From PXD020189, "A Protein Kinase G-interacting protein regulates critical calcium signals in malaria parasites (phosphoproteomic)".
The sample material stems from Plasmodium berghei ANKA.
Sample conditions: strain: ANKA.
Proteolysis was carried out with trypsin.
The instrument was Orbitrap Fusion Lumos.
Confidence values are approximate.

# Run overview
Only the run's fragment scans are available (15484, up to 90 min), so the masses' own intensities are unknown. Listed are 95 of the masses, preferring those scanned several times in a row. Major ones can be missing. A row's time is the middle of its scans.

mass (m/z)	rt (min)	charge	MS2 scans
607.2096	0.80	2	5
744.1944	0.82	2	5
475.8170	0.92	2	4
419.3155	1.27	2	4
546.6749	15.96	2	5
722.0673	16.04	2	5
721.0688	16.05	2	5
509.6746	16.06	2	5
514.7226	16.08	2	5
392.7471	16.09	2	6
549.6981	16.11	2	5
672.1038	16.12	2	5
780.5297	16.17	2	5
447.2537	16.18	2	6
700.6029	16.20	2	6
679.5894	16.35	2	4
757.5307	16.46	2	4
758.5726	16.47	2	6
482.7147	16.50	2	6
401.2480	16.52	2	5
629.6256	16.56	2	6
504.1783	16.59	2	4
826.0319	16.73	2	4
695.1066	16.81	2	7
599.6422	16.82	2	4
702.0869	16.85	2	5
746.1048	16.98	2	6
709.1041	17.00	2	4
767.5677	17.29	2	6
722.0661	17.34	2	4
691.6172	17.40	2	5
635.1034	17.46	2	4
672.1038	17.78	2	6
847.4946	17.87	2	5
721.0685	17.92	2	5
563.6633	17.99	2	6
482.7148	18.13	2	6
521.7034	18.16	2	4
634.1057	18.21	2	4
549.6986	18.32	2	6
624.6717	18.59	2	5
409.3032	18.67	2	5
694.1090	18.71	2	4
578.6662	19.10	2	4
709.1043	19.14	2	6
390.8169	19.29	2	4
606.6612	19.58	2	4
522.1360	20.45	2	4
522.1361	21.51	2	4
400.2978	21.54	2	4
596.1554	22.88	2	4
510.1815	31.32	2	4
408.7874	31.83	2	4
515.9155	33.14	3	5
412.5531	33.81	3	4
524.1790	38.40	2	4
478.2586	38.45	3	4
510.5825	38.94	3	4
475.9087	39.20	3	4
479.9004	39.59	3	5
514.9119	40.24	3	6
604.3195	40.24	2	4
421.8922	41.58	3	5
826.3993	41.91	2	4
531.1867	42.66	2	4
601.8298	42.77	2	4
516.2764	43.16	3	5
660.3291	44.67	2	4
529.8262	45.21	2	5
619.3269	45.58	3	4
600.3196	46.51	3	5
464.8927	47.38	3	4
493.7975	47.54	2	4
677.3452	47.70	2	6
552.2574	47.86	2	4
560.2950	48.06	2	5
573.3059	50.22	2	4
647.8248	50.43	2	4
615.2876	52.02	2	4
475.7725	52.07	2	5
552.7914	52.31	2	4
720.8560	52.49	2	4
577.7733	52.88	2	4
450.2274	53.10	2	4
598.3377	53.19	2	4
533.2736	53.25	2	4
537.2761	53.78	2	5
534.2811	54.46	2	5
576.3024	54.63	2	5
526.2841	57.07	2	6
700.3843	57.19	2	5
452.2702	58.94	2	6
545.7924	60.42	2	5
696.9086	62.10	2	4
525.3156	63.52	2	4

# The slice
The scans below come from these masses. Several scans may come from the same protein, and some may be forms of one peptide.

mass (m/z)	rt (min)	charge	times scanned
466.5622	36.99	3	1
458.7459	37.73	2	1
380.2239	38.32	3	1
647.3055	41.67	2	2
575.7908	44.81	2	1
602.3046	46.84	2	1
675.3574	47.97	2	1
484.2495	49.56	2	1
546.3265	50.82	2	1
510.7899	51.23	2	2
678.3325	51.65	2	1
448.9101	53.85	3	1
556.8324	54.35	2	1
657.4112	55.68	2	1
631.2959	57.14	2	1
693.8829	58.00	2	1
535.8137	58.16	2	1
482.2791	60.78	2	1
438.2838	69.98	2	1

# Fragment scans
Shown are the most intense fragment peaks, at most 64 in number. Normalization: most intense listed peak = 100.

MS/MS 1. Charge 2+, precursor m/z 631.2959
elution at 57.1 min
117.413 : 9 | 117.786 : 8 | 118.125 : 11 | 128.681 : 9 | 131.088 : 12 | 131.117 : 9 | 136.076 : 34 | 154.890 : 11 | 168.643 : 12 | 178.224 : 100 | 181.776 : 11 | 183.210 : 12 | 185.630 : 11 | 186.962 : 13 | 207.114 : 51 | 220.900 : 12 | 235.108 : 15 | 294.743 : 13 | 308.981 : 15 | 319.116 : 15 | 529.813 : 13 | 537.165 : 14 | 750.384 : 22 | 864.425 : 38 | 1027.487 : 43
Interpretation: SFYNFEEVAR (0.90)
Protein: Alpha/beta hydrolase (PBANKA_1322000, A0A509APL2)
Explained peaks:
| m/z | ion |
|---|---|
| 136.076 | imm(Y) |
| 207.114 | a2 |
| 235.108 | b2 |
| 750.384 | y6 |
| 864.425 | y7 |
| 1027.487 | y8 |

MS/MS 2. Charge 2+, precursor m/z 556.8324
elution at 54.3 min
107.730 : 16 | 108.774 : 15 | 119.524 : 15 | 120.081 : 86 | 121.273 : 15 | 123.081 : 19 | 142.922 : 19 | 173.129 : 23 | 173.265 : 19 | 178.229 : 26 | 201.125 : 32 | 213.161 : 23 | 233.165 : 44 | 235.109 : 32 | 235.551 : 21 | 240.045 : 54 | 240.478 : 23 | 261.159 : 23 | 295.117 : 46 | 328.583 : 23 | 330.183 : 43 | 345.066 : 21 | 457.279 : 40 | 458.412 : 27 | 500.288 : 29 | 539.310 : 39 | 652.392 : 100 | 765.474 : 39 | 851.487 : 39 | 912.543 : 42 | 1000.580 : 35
Interpretation: LSFIINHIR (0.99)
Protein: Alpha/beta hydrolase (PBANKA_1322000, A0A509APL2)
Explained peaks:
| m/z | ion |
|---|---|
| 120.081 | imm(F) |
| 173.129 | a2 |
| 201.125 | b2 |
| 233.165 | FI-CO internal |
| 235.109 | SF internal |
| 261.159 | FI internal |
| 330.183 | b3-H2O |
| 500.288 | y8²⁺ |
| 539.310 | y4 |
| 652.392 | y5 |
| 765.474 | y6 |
| 912.543 | y7 |

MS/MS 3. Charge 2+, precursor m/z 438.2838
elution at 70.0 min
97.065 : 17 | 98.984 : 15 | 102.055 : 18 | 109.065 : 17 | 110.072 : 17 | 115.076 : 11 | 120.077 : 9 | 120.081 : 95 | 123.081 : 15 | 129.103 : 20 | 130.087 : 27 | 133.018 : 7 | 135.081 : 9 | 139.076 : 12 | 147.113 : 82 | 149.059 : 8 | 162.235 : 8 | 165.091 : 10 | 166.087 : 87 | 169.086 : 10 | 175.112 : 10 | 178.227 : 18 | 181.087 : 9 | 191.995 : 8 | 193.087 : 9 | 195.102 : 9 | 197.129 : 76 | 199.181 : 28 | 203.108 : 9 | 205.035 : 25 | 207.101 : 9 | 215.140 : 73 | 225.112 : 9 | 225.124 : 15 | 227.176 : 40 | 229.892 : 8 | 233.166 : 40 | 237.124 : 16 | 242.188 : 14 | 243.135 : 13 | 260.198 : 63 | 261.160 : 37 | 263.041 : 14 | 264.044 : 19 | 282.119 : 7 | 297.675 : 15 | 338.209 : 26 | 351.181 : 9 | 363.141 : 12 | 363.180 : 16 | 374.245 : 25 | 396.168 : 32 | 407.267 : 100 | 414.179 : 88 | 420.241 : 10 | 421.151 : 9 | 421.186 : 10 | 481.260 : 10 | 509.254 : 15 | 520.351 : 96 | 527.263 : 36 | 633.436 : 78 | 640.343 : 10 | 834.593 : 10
Interpretation: ELLLFIK (0.95)
Protein: Alpha/beta hydrolase (PBANKA_1322000, A0A509APL2)
Explained peaks:
| m/z | ion |
|---|---|
| 102.055 | a1 |
| 120.081 | imm(F) |
| 129.103 | y1-H2O |
| 130.087 | y1-NH3 |
| 147.113 | y1 |
| 199.181 | LL-CO internal |
| 215.140 | a2 |
| 225.124 | b2-H2O |
| 227.176 | LL internal |
| 233.166 | LF-CO internal |
| 242.188 | y2-H2O |
| 243.135 | b2 |
| 260.198 | y2 |
| 261.160 | LF internal |
| 338.209 | b3-H2O |
| 374.245 | LLF internal |
| 407.267 | y3 |
| 520.351 | y4 |
| 633.436 | y5 |

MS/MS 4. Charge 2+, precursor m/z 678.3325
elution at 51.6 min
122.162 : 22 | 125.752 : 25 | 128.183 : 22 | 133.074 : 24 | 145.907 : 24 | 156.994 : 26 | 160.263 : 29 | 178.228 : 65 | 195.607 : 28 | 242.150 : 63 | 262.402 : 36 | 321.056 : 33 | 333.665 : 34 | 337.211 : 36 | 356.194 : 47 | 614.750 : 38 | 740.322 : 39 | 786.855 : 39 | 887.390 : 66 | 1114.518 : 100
Interpretation: LQNLFSDNNYK (0.90)
Protein: Alpha/beta hydrolase (PBANKA_1322000, A0A509APL2)
Explained peaks:
| m/z | ion |
|---|---|
| 242.150 | b2 |
| 356.194 | b3 |
| 740.322 | y6 |
| 887.390 | y7 |
| 1114.518 | y9 |

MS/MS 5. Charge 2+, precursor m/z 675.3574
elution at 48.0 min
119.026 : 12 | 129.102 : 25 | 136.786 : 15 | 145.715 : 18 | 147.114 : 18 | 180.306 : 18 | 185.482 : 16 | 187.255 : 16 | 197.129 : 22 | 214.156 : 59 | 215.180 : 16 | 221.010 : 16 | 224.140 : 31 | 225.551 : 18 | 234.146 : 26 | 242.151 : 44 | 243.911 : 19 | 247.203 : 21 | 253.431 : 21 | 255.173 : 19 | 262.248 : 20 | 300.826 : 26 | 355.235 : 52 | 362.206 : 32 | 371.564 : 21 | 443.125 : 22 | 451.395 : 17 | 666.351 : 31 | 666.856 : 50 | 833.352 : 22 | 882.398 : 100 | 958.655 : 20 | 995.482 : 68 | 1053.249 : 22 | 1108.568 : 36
Interpretation: QLLLNNYEQSK (0.99)
Protein: Alpha/beta hydrolase (PBANKA_1322000, A0A509APL2)
Explained peaks:
| m/z | ion |
|---|---|
| 129.102 | y1-H2O |
| 147.114 | y1 |
| 214.156 | a2 |
| 224.140 | b2-H2O |
| 234.146 | y2 |
| 242.151 | b2 |
| 355.235 | b3 |
| 362.206 | y3 |
| 666.351 | precursor-H2O²⁺ |
| 666.856 | precursor-H2O²⁺ iso1 |
| 882.398 | y7 |
| 995.482 | y8 |
| 1108.568 | y9 |

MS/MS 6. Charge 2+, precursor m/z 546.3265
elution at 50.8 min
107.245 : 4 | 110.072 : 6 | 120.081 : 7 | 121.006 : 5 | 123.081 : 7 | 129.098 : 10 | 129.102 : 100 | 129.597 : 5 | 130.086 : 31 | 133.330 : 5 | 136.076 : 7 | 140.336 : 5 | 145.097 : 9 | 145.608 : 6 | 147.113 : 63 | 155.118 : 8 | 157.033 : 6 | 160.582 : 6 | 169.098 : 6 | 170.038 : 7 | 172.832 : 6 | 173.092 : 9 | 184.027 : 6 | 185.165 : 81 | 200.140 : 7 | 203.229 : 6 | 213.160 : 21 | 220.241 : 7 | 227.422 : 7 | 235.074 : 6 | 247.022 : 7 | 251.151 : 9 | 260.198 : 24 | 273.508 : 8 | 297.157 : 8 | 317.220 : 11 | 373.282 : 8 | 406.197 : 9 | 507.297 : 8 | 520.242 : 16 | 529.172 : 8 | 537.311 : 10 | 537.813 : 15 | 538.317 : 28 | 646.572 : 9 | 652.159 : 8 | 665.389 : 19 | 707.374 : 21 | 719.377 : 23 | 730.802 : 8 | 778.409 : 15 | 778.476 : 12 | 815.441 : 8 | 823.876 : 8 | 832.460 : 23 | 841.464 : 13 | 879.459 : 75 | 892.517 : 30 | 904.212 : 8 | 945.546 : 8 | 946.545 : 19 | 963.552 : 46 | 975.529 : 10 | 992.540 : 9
Interpretation: KANIYELLK (0.99)
Protein: Alpha/beta hydrolase (PBANKA_1322000, A0A509APL2)
Explained peaks:
| m/z | ion |
|---|---|
| 129.102 | y1-H2O |
| 130.086 | y1-NH3 |
| 136.076 | imm(Y) |
| 147.113 | y1 |
| 200.140 | b2 |
| 260.198 | y2 |
| 297.157 | b3-NH3 |
| 373.282 | y3 |
| 406.197 | IYE internal |
| 520.242 | NIYE internal |
| 537.813 | precursor-NH3²⁺ |
| 665.389 | y5 |
| 719.377 | b6 |
| 778.476 | y6 |
| 815.441 | b7-NH3 |
| 832.460 | b7 |
| 892.517 | y7 |
| 945.546 | b8 |
| 963.552 | y8 |
Further peaks fit a co-eluting peptide: VITAFNEGLK, charge 2, m/z 546.31; its peaks: b2 213.160, y3 317.220, y6 707.374, y7 778.409, y8 879.459, y9 992.540

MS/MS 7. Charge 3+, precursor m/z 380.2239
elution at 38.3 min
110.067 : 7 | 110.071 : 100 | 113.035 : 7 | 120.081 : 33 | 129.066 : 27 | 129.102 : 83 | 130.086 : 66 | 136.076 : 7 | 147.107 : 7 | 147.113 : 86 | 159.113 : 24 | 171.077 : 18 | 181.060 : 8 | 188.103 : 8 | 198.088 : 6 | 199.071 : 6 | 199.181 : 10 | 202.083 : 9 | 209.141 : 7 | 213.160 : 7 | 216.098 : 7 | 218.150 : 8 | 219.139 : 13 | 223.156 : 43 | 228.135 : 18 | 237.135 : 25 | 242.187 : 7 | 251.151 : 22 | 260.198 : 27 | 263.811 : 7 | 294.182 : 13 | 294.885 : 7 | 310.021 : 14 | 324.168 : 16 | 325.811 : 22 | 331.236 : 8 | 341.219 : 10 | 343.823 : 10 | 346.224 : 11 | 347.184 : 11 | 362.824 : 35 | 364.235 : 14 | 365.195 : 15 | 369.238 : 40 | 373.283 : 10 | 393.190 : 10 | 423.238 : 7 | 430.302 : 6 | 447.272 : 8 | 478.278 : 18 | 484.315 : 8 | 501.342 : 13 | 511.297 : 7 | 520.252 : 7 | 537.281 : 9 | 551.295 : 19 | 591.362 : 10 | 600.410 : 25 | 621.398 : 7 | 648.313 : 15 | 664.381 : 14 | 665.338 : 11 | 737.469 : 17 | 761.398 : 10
Interpretation: TNSVHVQIIK (0.99)
Protein: Nrap protein domain-containing protein (PBANKA_1021000, A0A509AKZ4)
Explained peaks:
| m/z | ion |
|---|---|
| 110.071 | imm(H) |
| 129.102 | y1-H2O |
| 130.086 | y1-NH3 |
| 147.113 | y1 |
| 188.103 | a2 |
| 198.088 | b2-H2O |
| 199.071 | b2-NH3 |
| 216.098 | b2 |
| 242.187 | y2-H2O |
| 260.198 | y2 |
| 324.168 | SVH internal |
| 341.219 | VQI internal |
| 365.195 | HVQ internal |
| 369.238 | y6²⁺ |
| 373.283 | y3 |
| 423.238 | SVHV internal |
| 478.278 | HVQI internal |
| 484.315 | y4-NH3 |
| 501.342 | y4 |
| 600.410 | y5 |
| 737.469 | y6 |

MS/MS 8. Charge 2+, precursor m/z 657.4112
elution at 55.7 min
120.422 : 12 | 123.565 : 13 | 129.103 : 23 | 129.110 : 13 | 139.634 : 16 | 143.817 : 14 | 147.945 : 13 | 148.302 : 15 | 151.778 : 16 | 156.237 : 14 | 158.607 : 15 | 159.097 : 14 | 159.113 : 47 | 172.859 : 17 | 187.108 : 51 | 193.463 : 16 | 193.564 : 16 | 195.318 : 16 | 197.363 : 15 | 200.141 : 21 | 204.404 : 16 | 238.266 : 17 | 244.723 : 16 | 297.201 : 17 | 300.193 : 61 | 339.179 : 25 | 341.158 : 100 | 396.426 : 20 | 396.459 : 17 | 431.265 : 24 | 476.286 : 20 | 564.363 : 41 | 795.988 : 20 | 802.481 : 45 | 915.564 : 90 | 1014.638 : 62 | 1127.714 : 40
Interpretation: SVIVLNVLSNKK (0.90)
Protein: Nrap protein domain-containing protein (PBANKA_1021000, A0A509AKZ4)
Explained peaks:
| m/z | ion |
|---|---|
| 129.103 | y1-H2O |
| 159.113 | a2 |
| 187.108 | b2 |
| 300.193 | b3 |
| 476.286 | y4 |
| 564.363 | y10²⁺ |
| 802.481 | y7 |
| 915.564 | y8 |
| 1014.638 | y9 |
| 1127.714 | y10 |

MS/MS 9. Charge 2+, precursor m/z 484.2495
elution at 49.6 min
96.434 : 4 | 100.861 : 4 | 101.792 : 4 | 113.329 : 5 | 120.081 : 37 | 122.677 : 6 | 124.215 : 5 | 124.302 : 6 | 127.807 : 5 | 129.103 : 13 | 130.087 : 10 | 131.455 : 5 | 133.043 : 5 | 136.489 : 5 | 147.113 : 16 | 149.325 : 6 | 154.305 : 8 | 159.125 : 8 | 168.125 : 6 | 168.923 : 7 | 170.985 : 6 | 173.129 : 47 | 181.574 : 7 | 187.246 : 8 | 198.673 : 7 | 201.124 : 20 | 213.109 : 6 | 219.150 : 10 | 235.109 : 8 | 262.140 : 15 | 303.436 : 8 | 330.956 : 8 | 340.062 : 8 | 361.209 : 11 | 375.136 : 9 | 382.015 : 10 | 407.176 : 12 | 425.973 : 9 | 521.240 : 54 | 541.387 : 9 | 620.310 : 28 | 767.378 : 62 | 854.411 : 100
Interpretation: ISFVC[Carbamidomethyl]VDK (0.99)
Protein: Alpha/beta hydrolase (PBANKA_1322000, A0A509APL2)
Explained peaks:
| m/z | ion |
|---|---|
| 120.081 | imm(F) |
| 129.103 | y1-H2O |
| 130.087 | y1-NH3 |
| 133.043 | imm(C(cam)) |
| 147.113 | y1 |
| 173.129 | a2 |
| 201.124 | b2 |
| 235.109 | SF internal |
| 262.140 | y2 |
| 361.209 | y3 |
| 375.136 | C[Carbamidomethyl]VD internal |
| 407.176 | FVC[Carbamidomethyl] internal |
| 521.240 | y4 |
| 620.310 | y5 |
| 767.378 | y6 |
| 854.411 | y7 |

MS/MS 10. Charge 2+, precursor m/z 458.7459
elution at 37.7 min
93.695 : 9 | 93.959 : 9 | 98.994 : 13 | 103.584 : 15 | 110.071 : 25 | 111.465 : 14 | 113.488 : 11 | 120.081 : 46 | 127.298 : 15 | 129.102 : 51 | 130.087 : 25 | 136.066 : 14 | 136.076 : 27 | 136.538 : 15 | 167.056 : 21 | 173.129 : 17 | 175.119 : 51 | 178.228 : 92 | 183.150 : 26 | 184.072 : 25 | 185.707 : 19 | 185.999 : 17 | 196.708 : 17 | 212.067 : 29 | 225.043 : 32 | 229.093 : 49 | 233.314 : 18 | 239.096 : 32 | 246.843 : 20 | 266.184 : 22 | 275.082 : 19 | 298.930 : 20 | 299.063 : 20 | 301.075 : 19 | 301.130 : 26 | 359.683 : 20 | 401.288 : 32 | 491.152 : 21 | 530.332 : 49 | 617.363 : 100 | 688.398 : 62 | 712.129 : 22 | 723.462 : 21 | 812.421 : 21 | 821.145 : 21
Interpretation: NNASELLR (0.99)
Protein: Nrap protein domain-containing protein (PBANKA_1021000, A0A509AKZ4)
Explained peaks:
| m/z | ion |
|---|---|
| 175.119 | y1 |
| 212.067 | b2-NH3 |
| 229.093 | b2 |
| 401.288 | y3 |
| 530.332 | y4 |
| 617.363 | y5 |
| 688.398 | y6 |

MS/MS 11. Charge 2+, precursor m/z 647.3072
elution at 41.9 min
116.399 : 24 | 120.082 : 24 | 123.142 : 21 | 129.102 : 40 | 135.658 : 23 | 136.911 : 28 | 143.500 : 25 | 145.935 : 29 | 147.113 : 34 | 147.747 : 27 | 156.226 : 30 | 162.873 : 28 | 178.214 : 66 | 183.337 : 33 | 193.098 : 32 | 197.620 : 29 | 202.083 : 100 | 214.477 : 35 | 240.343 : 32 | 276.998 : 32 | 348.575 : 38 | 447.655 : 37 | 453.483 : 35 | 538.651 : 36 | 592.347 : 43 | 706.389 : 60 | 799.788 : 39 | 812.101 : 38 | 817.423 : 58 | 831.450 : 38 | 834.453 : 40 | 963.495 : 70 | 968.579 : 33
Interpretation: SNEEQNAFNIK (0.99)
Protein: Alpha/beta hydrolase (PBANKA_1322000, A0A509APL2)
Explained peaks:
| m/z | ion |
|---|---|
| 120.082 | imm(F) |
| 129.102 | y1-H2O |
| 147.113 | y1 |
| 202.083 | b2 |
| 592.347 | y5 |
| 706.389 | y6 |
| 817.423 | y7-NH3 |
| 834.453 | y7 |
| 963.495 | y8 |

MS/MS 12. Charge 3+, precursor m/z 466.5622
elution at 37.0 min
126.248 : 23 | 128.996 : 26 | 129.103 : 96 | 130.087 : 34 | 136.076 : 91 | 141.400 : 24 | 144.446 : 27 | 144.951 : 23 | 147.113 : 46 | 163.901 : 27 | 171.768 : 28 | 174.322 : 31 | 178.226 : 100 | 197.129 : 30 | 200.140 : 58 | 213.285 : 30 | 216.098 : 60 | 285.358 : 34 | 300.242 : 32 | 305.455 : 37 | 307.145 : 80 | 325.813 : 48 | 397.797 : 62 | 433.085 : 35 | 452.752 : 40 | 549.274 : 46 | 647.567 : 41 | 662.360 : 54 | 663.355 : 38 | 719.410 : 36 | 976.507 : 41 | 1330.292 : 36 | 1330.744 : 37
Interpretation: TNYDNKIELC[Carbamidomethyl]K (0.98)
Protein: Alpha/beta hydrolase (PBANKA_1322000, A0A509APL2)
Explained peaks:
| m/z | ion |
|---|---|
| 129.103 | y1-H2O |
| 130.087 | y1-NH3 |
| 136.076 | imm(Y) |
| 147.113 | y1 |
| 216.098 | b2 |
| 307.145 | y2 |
| 452.752 | y7²⁺ |
| 549.274 | y4 |
| 662.360 | y5 |

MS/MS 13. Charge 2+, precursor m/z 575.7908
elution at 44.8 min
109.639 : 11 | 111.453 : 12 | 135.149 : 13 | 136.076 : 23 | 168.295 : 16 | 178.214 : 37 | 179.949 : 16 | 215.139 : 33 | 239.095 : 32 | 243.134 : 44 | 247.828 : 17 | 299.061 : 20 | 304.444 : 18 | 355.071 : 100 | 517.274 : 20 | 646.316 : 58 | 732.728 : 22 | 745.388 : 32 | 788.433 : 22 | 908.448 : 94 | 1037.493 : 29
Interpretation: IEYVENIDR (0.99)
Protein: Nrap protein domain-containing protein (PBANKA_1021000, A0A509AKZ4)
Explained peaks:
| m/z | ion |
|---|---|
| 136.076 | imm(Y) |
| 215.139 | a2 |
| 243.134 | b2 |
| 517.274 | y4 |
| 646.316 | y5 |
| 745.388 | y6 |
| 908.448 | y7 |
| 1037.493 | y8 |

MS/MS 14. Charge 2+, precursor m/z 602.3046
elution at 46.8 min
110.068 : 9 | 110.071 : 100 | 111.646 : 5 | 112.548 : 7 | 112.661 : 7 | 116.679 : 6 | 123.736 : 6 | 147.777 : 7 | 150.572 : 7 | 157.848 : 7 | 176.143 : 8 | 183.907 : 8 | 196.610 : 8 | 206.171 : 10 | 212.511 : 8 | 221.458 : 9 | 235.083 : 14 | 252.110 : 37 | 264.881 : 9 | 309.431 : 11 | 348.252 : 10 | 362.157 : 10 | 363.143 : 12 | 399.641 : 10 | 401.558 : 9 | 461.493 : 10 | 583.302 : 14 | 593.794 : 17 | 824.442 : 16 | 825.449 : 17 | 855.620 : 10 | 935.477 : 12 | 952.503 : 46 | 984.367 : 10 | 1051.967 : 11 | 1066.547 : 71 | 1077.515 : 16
Interpretation: HNQIQNFFR (0.99)
Protein: Nrap protein domain-containing protein (PBANKA_1021000, A0A509AKZ4)
Explained peaks:
| m/z | ion |
|---|---|
| 110.071 | imm(H) |
| 235.083 | b2-NH3 |
| 252.110 | b2 |
| 362.157 | b3-H2O |
| 363.143 | b3-NH3 |
| 583.302 | y4 |
| 593.794 | precursor-NH3²⁺ |
| 824.442 | y6 |
| 825.449 | y6 iso1 |
| 935.477 | y7-NH3 |
| 952.503 | y7 |
| 1066.547 | y8 |

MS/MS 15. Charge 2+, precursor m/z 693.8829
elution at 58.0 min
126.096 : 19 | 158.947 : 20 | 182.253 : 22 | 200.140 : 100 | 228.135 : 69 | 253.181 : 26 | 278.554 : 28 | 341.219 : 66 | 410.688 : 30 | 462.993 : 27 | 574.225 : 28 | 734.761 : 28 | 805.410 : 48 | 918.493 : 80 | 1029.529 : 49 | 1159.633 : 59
Interpretation: NLLQITNINDTK (0.90)
Protein: Nrap protein domain-containing protein (PBANKA_1021000, A0A509AKZ4)
Explained peaks:
| m/z | ion |
|---|---|
| 200.140 | a2 |
| 228.135 | b2 |
| 341.219 | b3 |
| 805.410 | y7 |
| 918.493 | y8 |
| 1029.529 | y9-NH3 |
| 1159.633 | y10 |

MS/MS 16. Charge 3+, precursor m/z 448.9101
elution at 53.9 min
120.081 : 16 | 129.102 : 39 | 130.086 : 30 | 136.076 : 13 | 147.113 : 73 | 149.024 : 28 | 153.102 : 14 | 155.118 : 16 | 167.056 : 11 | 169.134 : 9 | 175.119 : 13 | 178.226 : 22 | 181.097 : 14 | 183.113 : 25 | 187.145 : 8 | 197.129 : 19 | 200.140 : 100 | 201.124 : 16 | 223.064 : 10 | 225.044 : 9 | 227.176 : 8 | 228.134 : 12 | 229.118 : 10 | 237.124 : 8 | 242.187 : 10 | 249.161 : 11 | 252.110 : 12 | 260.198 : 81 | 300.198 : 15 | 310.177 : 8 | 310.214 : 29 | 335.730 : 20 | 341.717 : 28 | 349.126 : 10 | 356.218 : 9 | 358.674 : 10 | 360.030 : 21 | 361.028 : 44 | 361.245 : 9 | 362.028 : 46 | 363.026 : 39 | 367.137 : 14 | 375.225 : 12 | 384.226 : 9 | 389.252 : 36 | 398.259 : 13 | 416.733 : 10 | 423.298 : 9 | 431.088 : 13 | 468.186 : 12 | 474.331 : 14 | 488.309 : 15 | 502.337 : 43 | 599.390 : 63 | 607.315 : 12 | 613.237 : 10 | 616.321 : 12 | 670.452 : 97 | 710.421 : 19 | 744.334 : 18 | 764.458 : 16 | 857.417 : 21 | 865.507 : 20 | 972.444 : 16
Interpretation: LDNHTYLLDIK (0.99)
Protein: Alpha/beta hydrolase (PBANKA_1322000, A0A509APL2)
Explained peaks:
| m/z | ion |
|---|---|
| 129.102 | y1-H2O |
| 130.086 | y1-NH3 |
| 136.076 | imm(Y) |
| 147.113 | y1 |
| 201.124 | a2 |
| 229.118 | b2 |
| 242.187 | y2-H2O |
| 260.198 | y2 |
| 367.137 | DNH internal |
| 375.225 | y3 |
| 468.186 | DNHT internal |
| 488.309 | y4 |
| 607.315 | y10-H2O²⁺ |
| 616.321 | y10²⁺ |
| 744.334 | b6 |
| 764.458 | y6 |
| 857.417 | b7 |
| 865.507 | y7 |

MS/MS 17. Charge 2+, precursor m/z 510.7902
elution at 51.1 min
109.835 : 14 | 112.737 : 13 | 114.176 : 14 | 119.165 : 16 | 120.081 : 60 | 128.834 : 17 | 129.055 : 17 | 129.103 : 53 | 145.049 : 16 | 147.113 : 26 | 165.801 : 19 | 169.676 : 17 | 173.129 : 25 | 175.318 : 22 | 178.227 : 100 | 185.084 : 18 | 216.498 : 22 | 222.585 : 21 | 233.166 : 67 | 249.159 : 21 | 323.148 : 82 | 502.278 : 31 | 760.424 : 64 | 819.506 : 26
Interpretation: no confident match

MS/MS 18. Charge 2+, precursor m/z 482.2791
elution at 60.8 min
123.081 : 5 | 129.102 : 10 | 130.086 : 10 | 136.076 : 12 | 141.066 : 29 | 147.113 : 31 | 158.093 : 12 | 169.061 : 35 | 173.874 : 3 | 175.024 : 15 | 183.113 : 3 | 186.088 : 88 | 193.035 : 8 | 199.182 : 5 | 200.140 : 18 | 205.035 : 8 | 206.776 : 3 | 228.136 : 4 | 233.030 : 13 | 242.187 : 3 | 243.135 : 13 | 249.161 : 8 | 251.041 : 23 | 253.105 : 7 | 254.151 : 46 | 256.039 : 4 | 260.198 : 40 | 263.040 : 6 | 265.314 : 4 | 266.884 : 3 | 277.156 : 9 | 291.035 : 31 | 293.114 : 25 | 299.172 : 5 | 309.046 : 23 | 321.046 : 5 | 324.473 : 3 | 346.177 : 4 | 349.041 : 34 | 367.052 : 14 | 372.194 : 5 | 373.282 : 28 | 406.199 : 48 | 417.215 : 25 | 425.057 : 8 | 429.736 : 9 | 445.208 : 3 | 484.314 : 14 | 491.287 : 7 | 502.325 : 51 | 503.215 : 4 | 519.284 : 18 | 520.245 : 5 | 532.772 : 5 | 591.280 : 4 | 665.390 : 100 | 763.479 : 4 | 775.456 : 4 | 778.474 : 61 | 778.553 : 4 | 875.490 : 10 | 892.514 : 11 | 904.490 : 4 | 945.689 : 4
Relative to scan 6, this peptide measures about 128.09 Da lighter. Shared peaks include that scan's y1, y2, y3, y5, y6 and y7. Moved by the same mass: that scan's b6 to 591.280 (b5 here).
Interpretation: ANIYELLK (0.99)
Protein: Alpha/beta hydrolase (PBANKA_1322000, A0A509APL2)
Explained peaks:
| m/z | ion |
|---|---|
| 129.102 | y1-H2O |
| 130.086 | y1-NH3 |
| 136.076 | imm(Y) |
| 147.113 | y1 |
| 158.093 | a2 |
| 169.061 | b2-NH3 |
| 186.088 | b2 |
| 200.140 | NI-CO internal |
| 228.136 | NI internal |
| 242.187 | y2-H2O |
| 243.135 | EL internal |
| 249.161 | IY-CO internal |
| 260.198 | y2 |
| 277.156 | IY internal |
| 293.114 | YE internal |
| 299.172 | b3 |
| 373.282 | y3 |
| 406.199 | IYE internal |
| 445.208 | b4-NH3 |
| 484.314 | y4-H2O |
| 502.325 | y4 |
| 519.284 | IYEL internal |
| 520.245 | NIYE internal |
| 591.280 | b5 |
| 665.390 | y5 |
| 778.474 | y6 |
| 875.490 | y7-NH3 |
| 892.514 | y7 |

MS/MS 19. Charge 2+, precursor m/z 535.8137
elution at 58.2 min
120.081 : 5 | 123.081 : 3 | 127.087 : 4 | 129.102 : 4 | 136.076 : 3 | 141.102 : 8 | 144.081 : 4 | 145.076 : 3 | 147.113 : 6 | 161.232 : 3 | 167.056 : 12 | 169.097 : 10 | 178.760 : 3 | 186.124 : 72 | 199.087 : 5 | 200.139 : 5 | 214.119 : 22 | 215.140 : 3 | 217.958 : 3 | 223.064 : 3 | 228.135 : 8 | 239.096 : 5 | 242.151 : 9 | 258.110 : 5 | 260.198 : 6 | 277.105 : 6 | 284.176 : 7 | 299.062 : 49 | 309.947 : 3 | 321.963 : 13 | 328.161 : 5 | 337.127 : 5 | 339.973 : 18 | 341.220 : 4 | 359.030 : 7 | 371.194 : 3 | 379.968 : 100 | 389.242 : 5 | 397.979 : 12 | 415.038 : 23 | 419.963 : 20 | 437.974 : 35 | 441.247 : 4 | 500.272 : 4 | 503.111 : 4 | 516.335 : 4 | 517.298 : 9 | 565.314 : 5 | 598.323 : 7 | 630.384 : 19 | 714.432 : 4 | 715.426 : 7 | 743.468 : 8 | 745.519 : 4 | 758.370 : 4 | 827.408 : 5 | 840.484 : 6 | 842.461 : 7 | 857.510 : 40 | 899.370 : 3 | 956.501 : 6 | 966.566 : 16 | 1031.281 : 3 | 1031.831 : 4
Interpretation: NVNLLQEIK (0.99)
Protein: Nrap protein domain-containing protein (PBANKA_1021000, A0A509AKZ4)
Explained peaks:
| m/z | ion |
|---|---|
| 129.102 | y1-H2O |
| 147.113 | y1 |
| 186.124 | a2 |
| 214.119 | b2 |
| 260.198 | y2 |
| 328.161 | b3 |
| 341.220 | NLL internal |
| 371.194 | LQE internal |
| 389.242 | y3 |
| 441.247 | b4 |
| 500.272 | y4-NH3 |
| 517.298 | y4 |
| 630.384 | y5 |
| 743.468 | y6 |
| 840.484 | y7-NH3 |
| 857.510 | y7 |

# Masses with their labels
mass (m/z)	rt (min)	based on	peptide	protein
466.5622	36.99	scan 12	TNYDNKIELC[Carbamidomethyl]K	Alpha/beta hydrolase (A0A509APL2)
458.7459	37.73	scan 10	NNASELLR	Nrap protein domain-containing protein (A0A509AKZ4)
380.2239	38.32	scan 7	TNSVHVQIIK	Nrap protein domain-containing protein (A0A509AKZ4)
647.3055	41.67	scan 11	SNEEQNAFNIK	Alpha/beta hydrolase (A0A509APL2)
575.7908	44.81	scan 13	IEYVENIDR	Nrap protein domain-containing protein (A0A509AKZ4)
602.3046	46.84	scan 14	HNQIQNFFR	Nrap protein domain-containing protein (A0A509AKZ4)
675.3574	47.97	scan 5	QLLLNNYEQSK	Alpha/beta hydrolase (A0A509APL2)
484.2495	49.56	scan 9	ISFVC[Carbamidomethyl]VDK	Alpha/beta hydrolase (A0A509APL2)
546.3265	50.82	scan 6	KANIYELLK	Alpha/beta hydrolase (A0A509APL2)
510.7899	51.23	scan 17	unknown	-
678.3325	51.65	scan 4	LQNLFSDNNYK	Alpha/beta hydrolase (A0A509APL2)
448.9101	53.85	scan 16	LDNHTYLLDIK	Alpha/beta hydrolase (A0A509APL2)
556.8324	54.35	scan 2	LSFIINHIR	Alpha/beta hydrolase (A0A509APL2)
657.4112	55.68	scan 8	SVIVLNVLSNKK	Nrap protein domain-containing protein (A0A509AKZ4)
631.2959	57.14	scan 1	SFYNFEEVAR	Alpha/beta hydrolase (A0A509APL2)
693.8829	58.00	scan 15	NLLQITNINDTK	Nrap protein domain-containing protein (A0A509AKZ4)
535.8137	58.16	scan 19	NVNLLQEIK	Nrap protein domain-containing protein (A0A509AKZ4)
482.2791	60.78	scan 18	ANIYELLK	Alpha/beta hydrolase (A0A509APL2)
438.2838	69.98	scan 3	ELLLFIK	Alpha/beta hydrolase (A0A509APL2)

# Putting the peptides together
- Scans 1, 2, 3, 4, 5, 6, 9, 11, 12, 16 and 18: 11 peptides of Alpha/beta hydrolase (PBANKA_1322000, A0A509APL2). These scans cover residues 80-90, 99-107, 128-138, 656-666, 670-687, 985-993, 1047-1057 and 1246-1263 of its 1461 residues.
- Scans 7, 8, 10, 13, 14, 15 and 19: 7 peptides of Nrap protein domain-containing protein (PBANKA_1021000, A0A509AKZ4). These scans cover residues 56-64, 190-201, 679-688, 876-896, 958-966 and 1349-1356 of its 1363 residues.